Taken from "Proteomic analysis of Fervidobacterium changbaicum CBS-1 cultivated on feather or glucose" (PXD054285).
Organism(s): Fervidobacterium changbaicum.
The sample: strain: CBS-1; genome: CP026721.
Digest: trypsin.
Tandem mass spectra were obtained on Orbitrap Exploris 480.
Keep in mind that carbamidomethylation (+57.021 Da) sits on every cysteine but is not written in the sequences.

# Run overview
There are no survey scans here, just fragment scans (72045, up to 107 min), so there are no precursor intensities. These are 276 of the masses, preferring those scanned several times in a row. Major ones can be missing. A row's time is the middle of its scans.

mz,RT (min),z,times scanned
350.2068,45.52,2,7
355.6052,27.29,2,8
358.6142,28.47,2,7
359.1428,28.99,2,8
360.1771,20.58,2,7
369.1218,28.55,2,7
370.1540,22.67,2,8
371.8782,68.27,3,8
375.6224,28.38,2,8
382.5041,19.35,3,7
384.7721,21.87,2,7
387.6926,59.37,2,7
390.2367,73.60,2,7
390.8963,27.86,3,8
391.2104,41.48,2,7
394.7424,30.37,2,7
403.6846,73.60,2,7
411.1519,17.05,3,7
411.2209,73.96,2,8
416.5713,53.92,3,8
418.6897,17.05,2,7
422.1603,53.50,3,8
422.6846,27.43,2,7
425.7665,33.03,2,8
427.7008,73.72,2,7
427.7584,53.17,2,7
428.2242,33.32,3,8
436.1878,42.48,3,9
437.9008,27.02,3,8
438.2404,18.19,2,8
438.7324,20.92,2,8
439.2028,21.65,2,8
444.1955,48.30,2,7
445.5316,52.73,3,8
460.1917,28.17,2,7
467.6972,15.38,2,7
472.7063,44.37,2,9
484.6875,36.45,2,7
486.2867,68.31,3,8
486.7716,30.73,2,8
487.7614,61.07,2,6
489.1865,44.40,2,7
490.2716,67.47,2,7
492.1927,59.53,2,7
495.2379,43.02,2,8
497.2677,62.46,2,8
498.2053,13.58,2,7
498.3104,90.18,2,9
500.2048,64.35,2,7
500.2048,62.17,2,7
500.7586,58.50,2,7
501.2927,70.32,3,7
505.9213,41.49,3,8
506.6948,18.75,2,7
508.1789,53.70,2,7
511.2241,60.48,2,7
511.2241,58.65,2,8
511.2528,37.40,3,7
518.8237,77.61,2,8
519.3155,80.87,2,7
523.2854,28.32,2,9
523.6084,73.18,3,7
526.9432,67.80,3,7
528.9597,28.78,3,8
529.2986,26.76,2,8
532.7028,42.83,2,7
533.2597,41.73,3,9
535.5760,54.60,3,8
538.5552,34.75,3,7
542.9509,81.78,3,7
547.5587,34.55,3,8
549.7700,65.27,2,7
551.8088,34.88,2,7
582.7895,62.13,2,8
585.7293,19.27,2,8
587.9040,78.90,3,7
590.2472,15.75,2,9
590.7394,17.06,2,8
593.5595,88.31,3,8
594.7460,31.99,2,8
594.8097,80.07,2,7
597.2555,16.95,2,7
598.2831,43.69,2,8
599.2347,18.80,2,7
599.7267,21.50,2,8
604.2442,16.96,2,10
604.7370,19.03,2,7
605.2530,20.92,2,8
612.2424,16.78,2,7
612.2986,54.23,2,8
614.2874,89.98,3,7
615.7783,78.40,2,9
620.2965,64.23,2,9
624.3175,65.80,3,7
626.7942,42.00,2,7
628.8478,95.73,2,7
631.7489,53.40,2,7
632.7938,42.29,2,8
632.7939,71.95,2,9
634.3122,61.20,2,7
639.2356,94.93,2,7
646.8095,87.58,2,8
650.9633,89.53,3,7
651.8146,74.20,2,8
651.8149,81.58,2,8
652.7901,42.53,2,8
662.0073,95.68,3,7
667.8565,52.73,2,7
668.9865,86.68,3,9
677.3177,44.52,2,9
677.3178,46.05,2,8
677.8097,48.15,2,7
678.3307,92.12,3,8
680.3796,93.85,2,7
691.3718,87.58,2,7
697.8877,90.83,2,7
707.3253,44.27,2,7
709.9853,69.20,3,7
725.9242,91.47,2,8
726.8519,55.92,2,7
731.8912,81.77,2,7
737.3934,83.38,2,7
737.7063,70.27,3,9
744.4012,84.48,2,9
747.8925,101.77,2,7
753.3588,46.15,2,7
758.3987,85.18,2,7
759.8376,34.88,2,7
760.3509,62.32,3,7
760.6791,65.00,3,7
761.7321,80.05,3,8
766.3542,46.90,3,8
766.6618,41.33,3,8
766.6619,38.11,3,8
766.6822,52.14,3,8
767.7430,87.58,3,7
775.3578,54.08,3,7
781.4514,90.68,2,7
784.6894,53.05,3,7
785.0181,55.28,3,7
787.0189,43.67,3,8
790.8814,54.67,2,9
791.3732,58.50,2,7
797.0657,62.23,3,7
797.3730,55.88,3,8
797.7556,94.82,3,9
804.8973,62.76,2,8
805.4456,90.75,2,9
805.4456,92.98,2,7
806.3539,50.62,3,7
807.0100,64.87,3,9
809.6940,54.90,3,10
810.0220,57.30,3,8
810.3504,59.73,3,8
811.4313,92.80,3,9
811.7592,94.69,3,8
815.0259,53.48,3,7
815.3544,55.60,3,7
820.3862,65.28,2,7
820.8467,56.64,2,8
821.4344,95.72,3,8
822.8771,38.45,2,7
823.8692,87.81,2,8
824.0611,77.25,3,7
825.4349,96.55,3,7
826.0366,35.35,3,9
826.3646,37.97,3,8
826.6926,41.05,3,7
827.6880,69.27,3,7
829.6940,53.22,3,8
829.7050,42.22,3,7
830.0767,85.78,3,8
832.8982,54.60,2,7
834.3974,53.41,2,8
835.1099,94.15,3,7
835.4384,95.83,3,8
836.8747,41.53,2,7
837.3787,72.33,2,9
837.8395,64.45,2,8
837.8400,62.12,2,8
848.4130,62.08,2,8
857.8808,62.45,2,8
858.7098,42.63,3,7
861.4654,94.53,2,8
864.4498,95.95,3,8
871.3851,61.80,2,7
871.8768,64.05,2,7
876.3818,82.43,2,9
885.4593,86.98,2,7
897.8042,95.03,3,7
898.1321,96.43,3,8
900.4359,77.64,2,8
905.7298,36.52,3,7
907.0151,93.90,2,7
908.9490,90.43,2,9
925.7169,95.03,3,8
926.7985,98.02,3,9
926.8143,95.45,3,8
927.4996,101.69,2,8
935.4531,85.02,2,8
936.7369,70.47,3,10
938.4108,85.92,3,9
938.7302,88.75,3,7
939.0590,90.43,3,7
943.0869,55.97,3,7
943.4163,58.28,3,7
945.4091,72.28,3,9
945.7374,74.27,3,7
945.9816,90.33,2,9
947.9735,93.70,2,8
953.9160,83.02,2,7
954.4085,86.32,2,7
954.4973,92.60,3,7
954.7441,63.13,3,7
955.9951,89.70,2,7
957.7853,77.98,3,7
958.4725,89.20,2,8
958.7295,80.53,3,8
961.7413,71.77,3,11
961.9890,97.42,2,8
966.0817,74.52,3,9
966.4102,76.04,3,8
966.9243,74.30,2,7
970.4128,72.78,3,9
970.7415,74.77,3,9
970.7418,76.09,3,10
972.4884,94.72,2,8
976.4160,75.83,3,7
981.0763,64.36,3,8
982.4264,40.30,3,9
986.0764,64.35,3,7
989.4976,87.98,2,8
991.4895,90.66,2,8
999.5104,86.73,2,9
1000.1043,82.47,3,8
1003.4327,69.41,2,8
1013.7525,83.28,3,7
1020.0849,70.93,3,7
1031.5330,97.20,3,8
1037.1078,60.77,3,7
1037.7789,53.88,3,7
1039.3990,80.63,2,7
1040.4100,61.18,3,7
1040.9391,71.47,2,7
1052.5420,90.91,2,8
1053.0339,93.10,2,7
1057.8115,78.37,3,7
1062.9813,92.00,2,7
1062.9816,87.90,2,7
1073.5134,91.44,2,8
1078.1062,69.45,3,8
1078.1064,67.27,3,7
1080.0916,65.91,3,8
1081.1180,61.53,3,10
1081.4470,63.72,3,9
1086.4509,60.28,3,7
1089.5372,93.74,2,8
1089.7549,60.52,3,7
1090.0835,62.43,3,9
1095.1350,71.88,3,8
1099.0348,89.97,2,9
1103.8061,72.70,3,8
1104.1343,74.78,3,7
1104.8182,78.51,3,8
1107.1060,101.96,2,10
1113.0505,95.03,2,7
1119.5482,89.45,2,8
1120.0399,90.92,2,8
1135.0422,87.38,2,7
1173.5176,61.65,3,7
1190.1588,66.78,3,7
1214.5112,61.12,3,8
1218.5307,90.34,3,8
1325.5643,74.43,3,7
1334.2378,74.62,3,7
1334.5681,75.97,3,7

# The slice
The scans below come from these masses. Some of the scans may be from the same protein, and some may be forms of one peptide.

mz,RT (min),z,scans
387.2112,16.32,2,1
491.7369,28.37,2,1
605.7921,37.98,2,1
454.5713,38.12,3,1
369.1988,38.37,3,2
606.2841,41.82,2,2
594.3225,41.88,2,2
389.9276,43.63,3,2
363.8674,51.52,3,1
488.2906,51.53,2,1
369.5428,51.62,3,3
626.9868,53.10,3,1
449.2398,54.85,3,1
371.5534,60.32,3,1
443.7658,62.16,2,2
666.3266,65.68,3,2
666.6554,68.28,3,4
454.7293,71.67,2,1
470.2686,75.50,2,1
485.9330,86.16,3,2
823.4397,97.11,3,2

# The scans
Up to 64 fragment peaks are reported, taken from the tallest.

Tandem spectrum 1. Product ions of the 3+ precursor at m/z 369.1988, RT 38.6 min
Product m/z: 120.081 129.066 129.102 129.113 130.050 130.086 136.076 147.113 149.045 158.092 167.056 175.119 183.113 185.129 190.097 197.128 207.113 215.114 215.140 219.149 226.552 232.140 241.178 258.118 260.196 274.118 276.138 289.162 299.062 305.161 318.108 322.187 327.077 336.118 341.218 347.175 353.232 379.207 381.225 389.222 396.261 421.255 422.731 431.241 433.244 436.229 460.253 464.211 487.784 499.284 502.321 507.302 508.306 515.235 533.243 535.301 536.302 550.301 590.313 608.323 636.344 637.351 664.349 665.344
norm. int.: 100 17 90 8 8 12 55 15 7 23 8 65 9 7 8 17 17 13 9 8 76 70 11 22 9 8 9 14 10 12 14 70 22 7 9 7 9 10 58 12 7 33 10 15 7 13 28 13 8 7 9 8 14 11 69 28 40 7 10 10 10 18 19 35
Match: M[Oxidation]KIAIN[Ammonia-loss]GFGR
Confidence: 75%
Marked peaks: 120.081 is imm F, 129.113 is imm R, 158.092 is y1-NH3, 175.119 is y1, 215.114 is y2-NH3, 232.140 is y2, 276.138 is b2, 379.207 is y3, 389.222 is b3, 396.261 is b4-CH4SO, 436.229 is y4, 460.253 is b4, 533.243 is y5

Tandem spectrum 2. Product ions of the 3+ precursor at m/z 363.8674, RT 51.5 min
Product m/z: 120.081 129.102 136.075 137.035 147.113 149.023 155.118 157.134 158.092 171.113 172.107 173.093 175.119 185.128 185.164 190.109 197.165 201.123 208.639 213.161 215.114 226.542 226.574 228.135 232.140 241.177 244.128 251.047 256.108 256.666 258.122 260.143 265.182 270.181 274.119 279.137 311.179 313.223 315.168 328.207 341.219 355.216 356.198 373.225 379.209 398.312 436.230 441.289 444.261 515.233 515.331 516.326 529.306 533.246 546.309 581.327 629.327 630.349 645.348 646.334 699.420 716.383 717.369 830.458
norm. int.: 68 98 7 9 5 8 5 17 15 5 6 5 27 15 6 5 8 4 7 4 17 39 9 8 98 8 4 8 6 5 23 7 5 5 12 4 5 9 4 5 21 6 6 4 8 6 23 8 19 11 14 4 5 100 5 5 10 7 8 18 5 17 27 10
Match: MKIAIN[Ammonia-loss]GFGR
Confidence: 75%
Marked peaks: 120.081 is imm F, 157.134 is internal IA-CO, 158.092 is y1-NH3, 175.119 is y1, 185.128 is internal IA, 190.109 is y3++, 215.114 is y2-NH3, 232.140 is y2, 260.143 is b2, 313.223 is internal KIA, 355.216 is b3-H2O, 356.198 is b7++, 373.225 is b3, 379.209 is y3, 436.230 is y4, 444.261 is b4, 533.246 is y5, 646.334 is y6, 717.369 is y7, 830.458 is y8

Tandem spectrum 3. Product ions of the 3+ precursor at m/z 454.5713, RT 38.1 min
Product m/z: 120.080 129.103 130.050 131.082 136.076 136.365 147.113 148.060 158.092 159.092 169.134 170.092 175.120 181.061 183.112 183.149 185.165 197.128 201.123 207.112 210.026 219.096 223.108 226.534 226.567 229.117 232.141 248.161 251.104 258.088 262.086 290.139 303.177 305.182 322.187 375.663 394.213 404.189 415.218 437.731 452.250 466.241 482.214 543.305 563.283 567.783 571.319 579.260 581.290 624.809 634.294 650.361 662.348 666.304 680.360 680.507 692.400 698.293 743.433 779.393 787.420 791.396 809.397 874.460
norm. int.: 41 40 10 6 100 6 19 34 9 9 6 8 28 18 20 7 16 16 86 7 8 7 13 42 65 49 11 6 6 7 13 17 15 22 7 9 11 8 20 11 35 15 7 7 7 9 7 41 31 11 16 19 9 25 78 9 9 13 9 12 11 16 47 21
Match: LNM[Oxidation]LSHALYAGR
Confidence: 99%
Marked peaks: 136.076 is imm Y, 158.092 is y1-NH3, 175.120 is y1, 232.141 is y2, 303.177 is y3, 322.187 is internal HAL, 394.213 is y7++, 437.731 is y8++, 466.241 is y4, 567.783 is y10++, 624.809 is y11++, 650.361 is y6, 787.420 is y7, 874.460 is y8

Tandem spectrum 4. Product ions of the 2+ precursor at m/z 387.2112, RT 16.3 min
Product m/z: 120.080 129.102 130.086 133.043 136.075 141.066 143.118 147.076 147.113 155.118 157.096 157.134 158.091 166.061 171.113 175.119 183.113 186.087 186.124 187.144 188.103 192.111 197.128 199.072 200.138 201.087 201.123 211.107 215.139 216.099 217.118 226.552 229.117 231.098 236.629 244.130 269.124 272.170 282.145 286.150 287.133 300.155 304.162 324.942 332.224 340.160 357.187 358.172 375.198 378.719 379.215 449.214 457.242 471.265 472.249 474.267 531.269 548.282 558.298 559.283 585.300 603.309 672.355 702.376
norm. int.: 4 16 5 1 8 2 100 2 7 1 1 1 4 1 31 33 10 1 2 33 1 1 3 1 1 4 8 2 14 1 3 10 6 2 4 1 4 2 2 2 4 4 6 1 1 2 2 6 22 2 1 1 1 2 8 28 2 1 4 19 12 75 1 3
Match: AVEVAER
Confidence: 99%
Marked peaks: 143.118 is a2, 158.091 is y1-NH3, 171.113 is b2, 175.119 is y1, 201.087 is internal AE, 201.123 is internal VE-CO, 211.107 is internal VE-H2O, 229.117 is internal VE, 282.145 is b3-H2O, 286.150 is y2-H2O, 287.133 is y2-NH3, 300.155 is b3, 304.162 is y2, 357.187 is y3-H2O, 358.172 is y3-NH3, 375.198 is y3, 457.242 is y4-NH3, 474.267 is y4, 585.300 is y5-H2O, 603.309 is y5, 702.376 is y6

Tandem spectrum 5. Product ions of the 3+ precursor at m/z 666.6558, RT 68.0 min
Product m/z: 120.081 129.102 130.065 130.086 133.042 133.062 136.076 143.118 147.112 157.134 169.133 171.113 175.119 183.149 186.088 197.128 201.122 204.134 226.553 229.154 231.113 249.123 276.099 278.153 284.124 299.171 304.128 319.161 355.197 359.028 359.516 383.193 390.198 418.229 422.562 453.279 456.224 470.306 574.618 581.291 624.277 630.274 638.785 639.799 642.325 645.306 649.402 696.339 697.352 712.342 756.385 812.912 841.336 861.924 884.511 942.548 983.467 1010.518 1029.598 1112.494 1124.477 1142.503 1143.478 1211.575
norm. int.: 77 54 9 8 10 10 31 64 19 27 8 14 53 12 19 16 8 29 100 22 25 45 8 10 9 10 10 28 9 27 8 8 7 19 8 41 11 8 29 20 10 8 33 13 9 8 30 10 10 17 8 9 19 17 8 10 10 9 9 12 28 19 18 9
Match: EFPGEVKVEGDVMYVN[Deamidated]GK
Confidence: 99%
Marked peaks: 120.081 is imm F, 129.102 is y1-H2O, 130.086 is y1-NH3, 136.076 is imm Y, 147.112 is y1, 204.134 is y2, 249.123 is a2, 284.124 is internal PGE, 319.161 is y3, 383.193 is internal PGEV, 418.229 is y4, 574.618 is y16+++, 581.291 is y5, 712.342 is y6, 812.912 is y15++, 983.467 is y9, 1112.494 is y10, 1211.575 is y11

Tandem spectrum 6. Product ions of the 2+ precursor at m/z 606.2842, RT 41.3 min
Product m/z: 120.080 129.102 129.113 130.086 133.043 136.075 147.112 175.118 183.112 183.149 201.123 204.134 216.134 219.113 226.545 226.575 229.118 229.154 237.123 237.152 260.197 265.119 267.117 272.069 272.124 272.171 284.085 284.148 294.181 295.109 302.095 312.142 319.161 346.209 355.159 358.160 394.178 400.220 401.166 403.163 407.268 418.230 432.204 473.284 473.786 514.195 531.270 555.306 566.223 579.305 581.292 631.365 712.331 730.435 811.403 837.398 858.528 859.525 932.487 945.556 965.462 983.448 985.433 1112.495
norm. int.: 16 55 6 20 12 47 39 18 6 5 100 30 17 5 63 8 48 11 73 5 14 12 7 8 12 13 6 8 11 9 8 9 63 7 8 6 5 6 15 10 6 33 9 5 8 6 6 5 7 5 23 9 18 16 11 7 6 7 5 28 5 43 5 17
Compared with scan 5, the neutral mass is about 786.39 Da lighter. The peaks in common include that scan's y1, y2, y3, y4, y5, y6, y9 and y10.
Match: VEGDVMYVN[Deamidated]GK
Confidence: 99%
Marked peaks: 129.102 is y1-H2O, 130.086 is y1-NH3, 136.075 is imm Y, 147.112 is y1, 201.123 is a2, 204.134 is y2, 229.118 is b2, 267.117 is internal MY-CO, 272.124 is internal GDV, 284.085 is internal EGD-H2O, 295.109 is internal MY, 302.095 is internal EGD, 319.161 is y3, 394.178 is internal VMY, 400.220 is y4-H2O, 401.166 is b4, 403.163 is internal GDVM, 418.230 is y4, 581.292 is y5, 712.331 is y6, 811.403 is y7, 983.448 is y9, 1112.495 is y10

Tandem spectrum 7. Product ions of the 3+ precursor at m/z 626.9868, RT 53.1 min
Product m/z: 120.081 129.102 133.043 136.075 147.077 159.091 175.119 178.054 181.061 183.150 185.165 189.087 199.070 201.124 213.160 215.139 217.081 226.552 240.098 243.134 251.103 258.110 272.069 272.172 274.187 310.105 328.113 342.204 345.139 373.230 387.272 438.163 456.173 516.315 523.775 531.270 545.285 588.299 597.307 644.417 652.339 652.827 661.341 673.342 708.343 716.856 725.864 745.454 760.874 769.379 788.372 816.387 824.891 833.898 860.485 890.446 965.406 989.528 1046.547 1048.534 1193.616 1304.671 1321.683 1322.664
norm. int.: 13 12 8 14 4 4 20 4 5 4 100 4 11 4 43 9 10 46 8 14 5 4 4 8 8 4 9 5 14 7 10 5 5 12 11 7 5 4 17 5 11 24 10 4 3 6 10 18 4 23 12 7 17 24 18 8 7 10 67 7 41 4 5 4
Match: VLESEQFGEDTKEIVR
Confidence: 99%
Marked peaks: 120.081 is imm F, 175.119 is y1, 185.165 is a2, 189.087 is internal ES-CO, 199.070 is internal ES-H2O, 213.160 is b2, 215.139 is internal LE-CO, 217.081 is internal ES, 240.098 is internal EQ-H2O, 243.134 is internal LE, 258.110 is internal EQ, 274.187 is y2, 342.204 is b3, 345.139 is internal SEQ, 373.230 is y6++, 387.272 is y3, 516.315 is y4, 523.775 is y9++, 597.307 is y10++, 644.417 is y5, 652.339 is y11-H2O++, 652.827 is y11-NH3++, 661.341 is y11++, 716.856 is y12-H2O++, 725.864 is y12++, 745.454 is y6, 760.874 is y13-NH3++, 769.379 is y13++, 816.387 is b7-NH3, 824.891 is y14-H2O++, 833.898 is y14++, 860.485 is y7, 890.446 is y15++, 989.528 is y8, 1046.547 is y9, 1193.616 is y10, 1321.683 is y11

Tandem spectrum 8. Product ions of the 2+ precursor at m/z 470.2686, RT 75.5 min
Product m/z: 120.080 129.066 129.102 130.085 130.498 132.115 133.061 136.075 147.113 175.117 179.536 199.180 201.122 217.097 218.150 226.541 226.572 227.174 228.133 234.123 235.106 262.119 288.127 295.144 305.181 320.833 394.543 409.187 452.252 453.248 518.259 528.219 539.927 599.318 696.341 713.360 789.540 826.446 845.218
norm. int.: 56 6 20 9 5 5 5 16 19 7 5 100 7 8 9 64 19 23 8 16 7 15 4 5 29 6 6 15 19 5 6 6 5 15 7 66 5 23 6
Match: LLNFFSAK
Confidence: 99%
Marked peaks: 120.080 is imm F, 129.102 is y1-H2O, 130.085 is y1-NH3, 147.113 is y1, 199.180 is a2, 201.122 is y2-NH3, 217.097 is internal FS-H2O, 218.150 is y2, 227.174 is b2, 228.133 is internal LN, 234.123 is internal NF-CO, 235.106 is internal FS, 262.119 is internal NF, 295.144 is internal FF, 305.181 is y3, 409.187 is internal NFF, 452.252 is y4, 599.318 is y5, 696.341 is y6-NH3, 713.360 is y6, 826.446 is y7

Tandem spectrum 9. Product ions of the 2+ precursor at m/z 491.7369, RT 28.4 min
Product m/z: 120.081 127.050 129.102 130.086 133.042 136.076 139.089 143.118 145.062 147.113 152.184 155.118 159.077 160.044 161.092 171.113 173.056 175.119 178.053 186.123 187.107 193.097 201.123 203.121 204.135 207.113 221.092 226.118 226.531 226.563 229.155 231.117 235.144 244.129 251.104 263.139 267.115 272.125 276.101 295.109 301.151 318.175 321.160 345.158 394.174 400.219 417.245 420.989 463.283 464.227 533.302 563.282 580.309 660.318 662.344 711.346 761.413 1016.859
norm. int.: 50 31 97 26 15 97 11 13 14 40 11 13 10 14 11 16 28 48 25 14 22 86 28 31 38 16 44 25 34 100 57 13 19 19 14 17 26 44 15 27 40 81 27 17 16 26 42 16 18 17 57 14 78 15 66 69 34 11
Match: GDVMYVNGK
Confidence: 99%
Marked peaks: 129.102 is y1-H2O, 130.086 is y1-NH3, 136.076 is imm Y, 145.062 is a2, 147.113 is y1, 173.056 is b2, 186.123 is y2-H2O, 187.107 is y2-NH3, 204.135 is y2, 244.129 is a3, 272.125 is b3, 301.151 is y3-NH3, 318.175 is y3, 400.219 is y4-NH3, 417.245 is y4, 563.282 is y5-NH3, 580.309 is y5, 711.346 is y6

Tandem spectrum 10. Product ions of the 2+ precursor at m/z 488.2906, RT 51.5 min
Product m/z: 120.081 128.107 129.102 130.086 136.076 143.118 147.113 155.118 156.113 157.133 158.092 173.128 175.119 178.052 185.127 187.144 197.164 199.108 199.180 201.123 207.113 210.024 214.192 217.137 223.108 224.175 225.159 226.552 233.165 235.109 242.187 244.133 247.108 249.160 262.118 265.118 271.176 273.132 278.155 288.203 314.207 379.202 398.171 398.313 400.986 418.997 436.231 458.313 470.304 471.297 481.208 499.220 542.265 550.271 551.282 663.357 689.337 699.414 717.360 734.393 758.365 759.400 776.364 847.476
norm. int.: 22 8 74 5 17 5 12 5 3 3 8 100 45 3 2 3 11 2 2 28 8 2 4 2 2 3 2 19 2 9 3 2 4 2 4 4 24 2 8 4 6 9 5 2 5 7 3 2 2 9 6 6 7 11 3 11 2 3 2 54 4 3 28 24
Match: KIAINGFGR
Confidence: 99%
Marked peaks: 120.081 is imm F, 158.092 is y1-NH3, 175.119 is y1, 214.192 is a2, 224.175 is b2-H2O, 225.159 is b2-NH3, 242.187 is b2, 262.118 is internal GFG, 379.202 is y3, 436.231 is y4, 550.271 is y5, 663.357 is y6, 717.360 is y7-NH3, 734.393 is y7, 847.476 is y8

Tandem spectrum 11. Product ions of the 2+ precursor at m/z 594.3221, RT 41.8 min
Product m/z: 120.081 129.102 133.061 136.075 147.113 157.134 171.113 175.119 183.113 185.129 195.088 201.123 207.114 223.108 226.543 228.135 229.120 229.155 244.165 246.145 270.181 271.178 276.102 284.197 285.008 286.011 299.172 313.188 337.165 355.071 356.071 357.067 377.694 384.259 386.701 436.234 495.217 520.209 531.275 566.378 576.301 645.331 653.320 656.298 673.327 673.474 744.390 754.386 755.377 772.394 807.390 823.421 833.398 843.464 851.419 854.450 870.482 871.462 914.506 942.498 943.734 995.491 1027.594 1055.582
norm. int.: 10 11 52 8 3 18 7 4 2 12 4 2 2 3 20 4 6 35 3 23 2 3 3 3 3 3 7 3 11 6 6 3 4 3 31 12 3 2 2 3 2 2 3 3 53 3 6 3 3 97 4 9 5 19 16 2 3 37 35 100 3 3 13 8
Match: RNSSVEVVAIN
Confidence: 99%
Marked peaks: 133.061 is y1, 157.134 is internal AI-CO, 171.113 is internal VA, 185.129 is internal AI, 228.135 is y2-H2O, 229.120 is y2-NH3, 246.145 is y2, 270.181 is internal VVA, 284.197 is internal VAI, 299.172 is y3-H2O, 337.165 is b6++, 377.694 is b7-H2O++, 386.701 is b7++, 436.234 is b8++, 645.331 is a6, 656.298 is b6-NH3, 673.327 is b6, 754.386 is b7-H2O, 772.394 is b7, 843.464 is a8, 871.462 is b8, 914.506 is a9, 942.498 is b9, 1027.594 is a10, 1055.582 is b10

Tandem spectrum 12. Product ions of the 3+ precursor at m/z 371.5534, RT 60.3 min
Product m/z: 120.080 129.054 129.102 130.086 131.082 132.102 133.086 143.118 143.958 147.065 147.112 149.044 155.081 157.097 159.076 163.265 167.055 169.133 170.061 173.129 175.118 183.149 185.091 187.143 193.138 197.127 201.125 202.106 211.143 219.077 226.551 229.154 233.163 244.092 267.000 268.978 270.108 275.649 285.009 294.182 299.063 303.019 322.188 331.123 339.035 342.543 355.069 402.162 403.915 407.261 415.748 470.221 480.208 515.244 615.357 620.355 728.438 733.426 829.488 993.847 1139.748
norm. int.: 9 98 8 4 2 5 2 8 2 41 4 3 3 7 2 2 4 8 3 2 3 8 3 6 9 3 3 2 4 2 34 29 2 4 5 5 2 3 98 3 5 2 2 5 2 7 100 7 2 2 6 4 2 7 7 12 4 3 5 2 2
Match: SPVTLAHLFK
Confidence: 90%
Marked peaks: 120.080 is imm F, 129.102 is y1-H2O, 130.086 is y1-NH3, 147.112 is y1, 157.097 is a2, 185.091 is b2, 294.182 is y2, 342.543 is y9+++, 407.261 is y3, 615.357 is y5, 728.438 is y6, 829.488 is y7

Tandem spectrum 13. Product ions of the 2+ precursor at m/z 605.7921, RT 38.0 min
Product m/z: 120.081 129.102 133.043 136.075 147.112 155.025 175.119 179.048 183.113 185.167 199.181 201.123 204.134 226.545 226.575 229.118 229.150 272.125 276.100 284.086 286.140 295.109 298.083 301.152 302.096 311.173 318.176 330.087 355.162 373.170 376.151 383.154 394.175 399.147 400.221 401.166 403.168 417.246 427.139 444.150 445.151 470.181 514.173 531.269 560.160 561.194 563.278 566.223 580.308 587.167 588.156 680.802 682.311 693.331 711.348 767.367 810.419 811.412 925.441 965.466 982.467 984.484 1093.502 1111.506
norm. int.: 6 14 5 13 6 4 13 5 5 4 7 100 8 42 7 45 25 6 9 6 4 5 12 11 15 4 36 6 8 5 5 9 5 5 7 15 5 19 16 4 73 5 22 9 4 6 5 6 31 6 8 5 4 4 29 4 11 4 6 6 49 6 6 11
Against scan 6, the neutral mass is about 0.98 Da lighter. Shared peaks include scan 6's b2, b4, y1 and y2. Shifted by that mass: that scan's y3 to 318.176, y4 to 417.246, y5 to 580.308, y6 to 711.348, y7 to 810.419.
Match: VEGDVMYVNGK
Confidence: 99%
Marked peaks: 129.102 is y1-H2O, 136.075 is imm Y, 147.112 is y1, 201.123 is a2, 204.134 is y2, 229.118 is b2, 272.125 is internal GDV, 284.086 is internal EGD-H2O, 286.140 is b3, 295.109 is internal MY, 301.152 is y3-NH3, 302.096 is internal EGD, 318.176 is y3, 373.170 is a4, 383.154 is b4-H2O, 400.221 is y4-NH3, 401.166 is b4, 417.246 is y4, 563.278 is y5-NH3, 580.308 is y5, 711.348 is y6, 810.419 is y7, 925.441 is y8, 982.467 is y9, 1093.502 is y10-H2O, 1111.506 is y10

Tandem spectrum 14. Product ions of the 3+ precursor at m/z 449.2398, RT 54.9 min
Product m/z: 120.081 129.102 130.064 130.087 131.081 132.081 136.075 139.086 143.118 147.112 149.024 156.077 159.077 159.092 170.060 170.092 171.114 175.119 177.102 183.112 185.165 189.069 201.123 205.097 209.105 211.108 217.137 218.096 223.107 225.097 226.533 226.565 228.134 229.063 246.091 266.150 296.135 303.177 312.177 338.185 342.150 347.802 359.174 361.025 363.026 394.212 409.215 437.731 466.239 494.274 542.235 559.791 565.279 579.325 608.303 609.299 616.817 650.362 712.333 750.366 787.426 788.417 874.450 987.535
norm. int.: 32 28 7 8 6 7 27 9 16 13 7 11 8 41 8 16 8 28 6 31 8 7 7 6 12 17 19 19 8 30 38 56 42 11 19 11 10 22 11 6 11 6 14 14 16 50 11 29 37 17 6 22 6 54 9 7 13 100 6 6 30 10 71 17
Relative to scan 3, this peptide measures about 15.99 Da lighter. Shared peaks include that scan's y1, y3, y4, y6, y7, y7++, y8 and y8++. Moved by the same mass, divided by the ion's charge: that scan's y10++ to 559.791, y11++ to 616.817.
Match: LNMLSHALYAGR
Confidence: 99%
Marked peaks: 136.075 is imm Y, 175.119 is y1, 183.112 is internal LS-H2O, 201.123 is internal LS, 209.105 is internal HA, 211.108 is b2-NH3, 218.096 is internal NM-CO, 225.097 is internal SH, 228.134 is b2, 246.091 is internal NM, 296.135 is internal SHA, 303.177 is y3, 338.185 is internal LSH, 342.150 is b3-NH3, 359.174 is b3, 394.212 is y7++, 437.731 is y8++, 466.239 is y4, 494.274 is y9++, 559.791 is y10++, 579.325 is y5, 608.303 is y11-NH3++, 616.817 is y11++, 650.362 is y6, 750.366 is b7-NH3, 787.426 is y7, 874.450 is y8, 987.535 is y9

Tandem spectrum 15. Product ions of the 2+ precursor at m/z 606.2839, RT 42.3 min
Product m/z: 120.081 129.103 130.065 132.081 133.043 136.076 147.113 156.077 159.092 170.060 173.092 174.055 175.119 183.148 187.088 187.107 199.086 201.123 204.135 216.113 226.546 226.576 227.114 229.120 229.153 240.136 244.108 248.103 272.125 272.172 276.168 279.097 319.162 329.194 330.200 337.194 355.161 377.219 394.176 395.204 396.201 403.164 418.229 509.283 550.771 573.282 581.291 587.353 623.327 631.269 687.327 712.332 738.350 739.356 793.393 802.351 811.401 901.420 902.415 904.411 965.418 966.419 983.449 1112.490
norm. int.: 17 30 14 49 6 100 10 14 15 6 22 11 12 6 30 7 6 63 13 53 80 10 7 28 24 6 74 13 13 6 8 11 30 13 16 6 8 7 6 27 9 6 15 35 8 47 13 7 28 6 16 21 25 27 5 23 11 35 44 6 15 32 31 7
The same precursor as scan 6. Shared peaks include scan 6's y2, y3, y4, y5, y6, y7, y9 and y10.
Match: VEGDVMYVN[Deamidated]GK
Confidence: 99%
Marked peaks: 129.103 is y1-H2O, 136.076 is imm Y, 147.113 is y1, 187.107 is y2-NH3, 201.123 is a2, 204.135 is y2, 229.120 is b2, 272.125 is internal GDV, 319.162 is y3, 394.176 is internal VMY, 403.164 is internal GDVM, 418.229 is y4, 581.291 is y5, 631.269 is b6, 712.332 is y6, 811.401 is y7, 966.419 is y9-NH3, 983.449 is y9, 1112.490 is y10

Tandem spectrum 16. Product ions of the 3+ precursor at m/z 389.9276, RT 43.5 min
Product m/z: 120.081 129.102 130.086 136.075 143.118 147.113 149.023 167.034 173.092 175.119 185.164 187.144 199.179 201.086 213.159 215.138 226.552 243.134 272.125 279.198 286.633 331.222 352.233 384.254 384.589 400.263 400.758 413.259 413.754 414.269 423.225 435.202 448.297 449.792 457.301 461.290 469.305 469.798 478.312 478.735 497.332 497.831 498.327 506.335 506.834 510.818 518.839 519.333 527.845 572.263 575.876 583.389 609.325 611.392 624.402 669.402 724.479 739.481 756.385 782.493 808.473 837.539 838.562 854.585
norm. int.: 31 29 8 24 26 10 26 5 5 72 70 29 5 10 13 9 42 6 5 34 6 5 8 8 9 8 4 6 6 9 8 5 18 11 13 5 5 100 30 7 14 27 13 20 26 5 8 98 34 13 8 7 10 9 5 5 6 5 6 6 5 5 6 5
Match: LVLRELIRR
Confidence: 98%
Marked peaks: 175.119 is y1, 185.164 is a2, 213.159 is b2, 215.138 is internal EL-CO, 243.134 is internal EL, 279.198 is y4++, 331.222 is y2, 352.233 is y8+++, 384.254 is prec-NH3+++, 384.589 is prec-NH3+++ isotope, 413.259 is y6-NH3++, 469.305 is y7-H2O++, 469.798 is y7-NH3++, 478.312 is y7++, 497.332 is b8++, 518.839 is y8-H2O++, 519.333 is y8-NH3++, 527.845 is y8++, 583.389 is a5, 611.392 is b5, 669.402 is y5-NH3, 724.479 is b6

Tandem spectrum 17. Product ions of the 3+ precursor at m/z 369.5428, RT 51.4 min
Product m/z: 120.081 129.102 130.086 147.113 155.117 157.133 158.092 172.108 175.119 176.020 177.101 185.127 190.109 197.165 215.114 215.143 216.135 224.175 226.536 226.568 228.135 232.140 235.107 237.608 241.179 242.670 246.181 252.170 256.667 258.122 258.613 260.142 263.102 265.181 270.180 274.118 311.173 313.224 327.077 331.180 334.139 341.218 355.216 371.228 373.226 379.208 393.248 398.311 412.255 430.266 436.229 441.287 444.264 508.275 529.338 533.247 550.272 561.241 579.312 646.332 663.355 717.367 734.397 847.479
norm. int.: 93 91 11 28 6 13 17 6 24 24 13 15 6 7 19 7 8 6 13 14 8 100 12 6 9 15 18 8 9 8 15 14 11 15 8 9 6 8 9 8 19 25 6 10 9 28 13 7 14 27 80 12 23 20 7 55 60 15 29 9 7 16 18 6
Against scan 10, the neutral mass is about 131.04 Da heavier. Shared peaks include scan 10's y1, y3, y4, y5, y6, y7 and y8. Shifted by that mass: that scan's b2 to 373.226 (b3 here).
Match: MKIAINGFGR
Confidence: 99%
Marked peaks: 120.081 is imm F, 157.133 is internal IA-CO, 158.092 is y1-NH3, 175.119 is y1, 185.127 is internal IA, 190.109 is y3++, 215.114 is y2-NH3, 228.135 is internal IN, 232.140 is y2, 260.142 is b2, 313.224 is internal KIA, 355.216 is b3-H2O, 373.226 is b3, 379.208 is y3, 412.255 is internal IAIN, 436.229 is y4, 444.264 is b4, 533.247 is y5-NH3, 550.272 is y5, 646.332 is y6-NH3, 663.355 is y6, 717.367 is y7-NH3, 734.397 is y7, 847.479 is y8
Looks chimeric with: SKLTVADFVK [z=3] - 147.113 is y1, 216.135 is b2, 246.181 is y2, 393.248 is y3, 430.266 is b4, 508.275 is y4, 579.312 is y5

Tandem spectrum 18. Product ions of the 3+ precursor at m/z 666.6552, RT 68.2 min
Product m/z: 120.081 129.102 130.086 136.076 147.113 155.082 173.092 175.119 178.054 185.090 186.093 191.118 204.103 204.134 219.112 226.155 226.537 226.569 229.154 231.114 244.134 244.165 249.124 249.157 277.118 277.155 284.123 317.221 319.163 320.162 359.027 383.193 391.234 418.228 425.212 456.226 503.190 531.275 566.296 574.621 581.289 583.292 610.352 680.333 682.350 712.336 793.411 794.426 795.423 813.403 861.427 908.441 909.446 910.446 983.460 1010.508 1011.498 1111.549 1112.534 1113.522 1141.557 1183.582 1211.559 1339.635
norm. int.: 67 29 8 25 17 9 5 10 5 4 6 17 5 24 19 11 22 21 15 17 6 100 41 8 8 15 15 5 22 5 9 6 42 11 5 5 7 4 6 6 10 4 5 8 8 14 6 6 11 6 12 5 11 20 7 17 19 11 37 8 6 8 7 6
Same precursor as scan 5 and at about the same time. Shared peaks include scan 5's y2, y3, y4, y5, y6, y9, y11 and y16+++.
Match: EFPGEVKVEGDVMYVN[Deamidated]GK
Confidence: 99%
Marked peaks: 120.081 is imm F, 129.102 is y1-H2O, 130.086 is y1-NH3, 136.076 is imm Y, 147.113 is y1, 204.134 is y2, 249.124 is a2, 277.118 is b2, 284.123 is internal PGE, 319.163 is y3, 383.193 is internal PGEV, 418.228 is y4, 574.621 is y16+++, 581.289 is y5, 610.352 is internal PGEVKV, 712.336 is y6, 861.427 is y16++, 983.460 is y9, 1211.559 is y11, 1339.635 is y12

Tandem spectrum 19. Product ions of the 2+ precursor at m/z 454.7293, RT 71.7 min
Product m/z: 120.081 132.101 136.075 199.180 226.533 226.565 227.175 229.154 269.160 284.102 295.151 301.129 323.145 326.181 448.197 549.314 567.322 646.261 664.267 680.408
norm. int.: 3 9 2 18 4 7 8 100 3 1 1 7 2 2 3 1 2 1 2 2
Match: YHFSELL
Confidence: 75%
Marked peaks: 120.081 is imm F, 132.101 is y1, 136.075 is imm Y, 227.175 is y2-H2O, 301.129 is b2, 448.197 is b3, 646.261 is b5-H2O, 664.267 is b5

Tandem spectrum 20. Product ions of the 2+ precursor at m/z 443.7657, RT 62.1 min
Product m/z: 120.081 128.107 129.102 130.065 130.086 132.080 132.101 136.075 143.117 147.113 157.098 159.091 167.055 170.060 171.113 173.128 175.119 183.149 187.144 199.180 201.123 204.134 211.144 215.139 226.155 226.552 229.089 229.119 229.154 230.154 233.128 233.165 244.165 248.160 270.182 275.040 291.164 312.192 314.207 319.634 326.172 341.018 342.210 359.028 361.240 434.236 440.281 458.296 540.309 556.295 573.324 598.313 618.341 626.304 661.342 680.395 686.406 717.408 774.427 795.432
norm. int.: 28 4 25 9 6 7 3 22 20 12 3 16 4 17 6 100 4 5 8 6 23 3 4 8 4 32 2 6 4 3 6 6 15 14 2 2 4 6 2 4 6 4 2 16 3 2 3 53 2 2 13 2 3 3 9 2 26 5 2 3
Match: SLIDPLTK
Confidence: 99%
Marked peaks: 129.102 is y1-H2O, 130.086 is y1-NH3, 147.113 is y1, 173.128 is a2, 183.149 is internal PL-CO, 187.144 is internal LT-CO, 201.123 is b2, 211.144 is internal PL, 215.139 is internal LT, 229.119 is internal ID, 248.160 is y2, 312.192 is internal PLT, 314.207 is b3, 326.172 is internal IDP, 361.240 is y3, 440.281 is y4-H2O, 458.296 is y4, 556.295 is y5-NH3, 573.324 is y5, 686.406 is y6

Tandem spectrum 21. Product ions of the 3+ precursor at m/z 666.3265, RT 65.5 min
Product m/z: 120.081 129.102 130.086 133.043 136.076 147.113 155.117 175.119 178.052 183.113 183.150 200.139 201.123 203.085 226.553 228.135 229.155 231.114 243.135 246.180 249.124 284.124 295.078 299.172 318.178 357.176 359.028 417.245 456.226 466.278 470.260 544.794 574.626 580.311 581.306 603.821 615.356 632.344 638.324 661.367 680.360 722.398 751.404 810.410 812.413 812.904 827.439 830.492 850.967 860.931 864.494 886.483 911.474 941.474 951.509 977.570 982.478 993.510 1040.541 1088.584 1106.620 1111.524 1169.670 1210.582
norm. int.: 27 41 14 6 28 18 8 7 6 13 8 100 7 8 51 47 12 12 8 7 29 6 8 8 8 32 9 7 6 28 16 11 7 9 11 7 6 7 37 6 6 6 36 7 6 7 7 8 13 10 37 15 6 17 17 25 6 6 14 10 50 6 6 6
Compared with scan 18, the neutral mass is about 0.99 Da lighter. Recurring here: scan 18's y1. Moved by the same mass: that scan's y3 to 318.178, y4 to 417.245, y5 to 580.311, y9 to 982.478, y11 to 1210.582.
Match: EFPGEVKVEGDVMYVNGK
Confidence: 99%
Marked peaks: 120.081 is imm F, 129.102 is y1-H2O, 130.086 is y1-NH3, 136.076 is imm Y, 147.113 is y1, 249.124 is a2, 318.178 is y3, 417.245 is y4, 580.311 is y5, 810.410 is y7, 812.413 is y15++, 860.931 is y16++, 886.483 is b8, 982.478 is y9, 1111.524 is y10, 1210.582 is y11

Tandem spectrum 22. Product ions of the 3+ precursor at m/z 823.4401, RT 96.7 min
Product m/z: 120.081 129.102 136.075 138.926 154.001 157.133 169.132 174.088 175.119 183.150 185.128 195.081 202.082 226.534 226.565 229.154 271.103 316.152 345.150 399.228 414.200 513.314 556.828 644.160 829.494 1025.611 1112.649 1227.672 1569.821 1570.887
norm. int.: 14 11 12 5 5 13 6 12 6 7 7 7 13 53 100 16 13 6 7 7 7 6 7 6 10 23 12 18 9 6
Match: NSSVEVVAINDLDSPVTLAHLFK
Confidence: 90%
Marked peaks: 120.081 is imm F, 129.102 is y1-H2O, 174.088 is a2, 202.082 is b2, 271.103 is b3-H2O, 316.152 is internal SVE, 414.200 is internal AIND, 513.314 is y9++, 556.828 is y10++, 829.494 is y7, 1025.611 is y9, 1112.649 is y10, 1227.672 is y11, 1569.821 is y14

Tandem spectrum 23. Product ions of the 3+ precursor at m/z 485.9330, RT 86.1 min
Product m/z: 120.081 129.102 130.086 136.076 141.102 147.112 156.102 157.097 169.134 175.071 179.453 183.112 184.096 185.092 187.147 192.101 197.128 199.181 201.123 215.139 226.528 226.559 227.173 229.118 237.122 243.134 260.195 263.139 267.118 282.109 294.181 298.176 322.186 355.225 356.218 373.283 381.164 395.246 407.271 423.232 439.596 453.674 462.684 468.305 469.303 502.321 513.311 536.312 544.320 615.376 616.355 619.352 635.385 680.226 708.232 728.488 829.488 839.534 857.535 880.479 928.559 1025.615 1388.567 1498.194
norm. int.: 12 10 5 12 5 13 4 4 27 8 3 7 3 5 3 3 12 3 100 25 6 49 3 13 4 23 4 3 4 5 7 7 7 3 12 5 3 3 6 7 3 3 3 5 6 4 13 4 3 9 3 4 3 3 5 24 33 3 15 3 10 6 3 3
Relative to scan 12, the neutral mass is about 343.14 Da heavier. Recurring here: scan 12's y1, y2 and y7.
Match: DLDSPVTLAHLFK
Confidence: 99%
Marked peaks: 120.081 is imm F, 129.102 is y1-H2O, 130.086 is y1-NH3, 147.112 is y1, 201.123 is a2, 229.118 is b2, 294.181 is y2, 298.176 is internal PVT, 322.186 is internal LAH, 423.232 is internal TLAH, 513.311 is y9++, 544.320 is y4, 619.352 is internal PVTLAH, 829.488 is y7, 928.559 is y8, 1025.615 is y9

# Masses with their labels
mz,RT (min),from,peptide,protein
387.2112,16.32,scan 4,AVEVAER,Diguanylate cyclase (A0ABX5QQ98)
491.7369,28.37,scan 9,GDVMYVNGK,gap
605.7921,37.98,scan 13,VEGDVMYVNGK,gap
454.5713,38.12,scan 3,LNM[Oxidation]LSHALYAGR,Diguanylate cyclase (A0ABX5QQ98)
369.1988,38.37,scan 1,M[Oxidation]KIAIN[Ammonia-loss]GFGR (uncertain),"gap, if the peptide is right"
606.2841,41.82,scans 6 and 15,VEGDVMYVN[Deamidated]GK,gap
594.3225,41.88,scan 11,RNSSVEVVAIN,gap
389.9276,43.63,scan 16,LVLRELIRR,gap
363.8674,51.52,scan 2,MKIAIN[Ammonia-loss]GFGR (uncertain),"gap, if the peptide is right"
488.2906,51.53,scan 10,KIAINGFGR,gap
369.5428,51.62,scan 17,MKIAINGFGR,gap
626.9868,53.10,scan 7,VLESEQFGEDTKEIVR,Diguanylate cyclase (A0ABX5QQ98)
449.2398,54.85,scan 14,LNMLSHALYAGR,Diguanylate cyclase (A0ABX5QQ98)
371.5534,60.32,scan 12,SPVTLAHLFK,gap
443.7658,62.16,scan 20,SLIDPLTK,Diguanylate cyclase (A0ABX5QQ98)
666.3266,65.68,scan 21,EFPGEVKVEGDVMYVNGK,gap
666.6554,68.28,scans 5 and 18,EFPGEVKVEGDVMYVN[Deamidated]GK,gap
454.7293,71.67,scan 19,YHFSELL (uncertain),"Diguanylate cyclase (A0ABX5QQ98), if the peptide is right"
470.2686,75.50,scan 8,LLNFFSAK,Diguanylate cyclase (A0ABX5QQ98)
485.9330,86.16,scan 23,DLDSPVTLAHLFK,gap
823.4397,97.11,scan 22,NSSVEVVAINDLDSPVTLAHLFK,gap

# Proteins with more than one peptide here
- Scans 3, 4, 7, 8, 14 and 20: 5 peptides of Diguanylate cyclase (CBS1_02115, A0ABX5QQ98). These scans cover residues 761-767, 779-790, 873-888, 1039-1046 and 1148-1155 of its 1316 residues. Scan 19 may belong here too.
- Scans 5, 6, 9, 10, 11, 12, 13, 15, 16, 17, 18, 21, 22 and 23: 10 peptides of Glyceraldehyde-3-phosphate dehydrogenase (gap, A0ABX5QUE6). These scans cover residues 1-10, 14-45 and 52-69 of its 332 residues. Scans 1 and 2 may belong here too.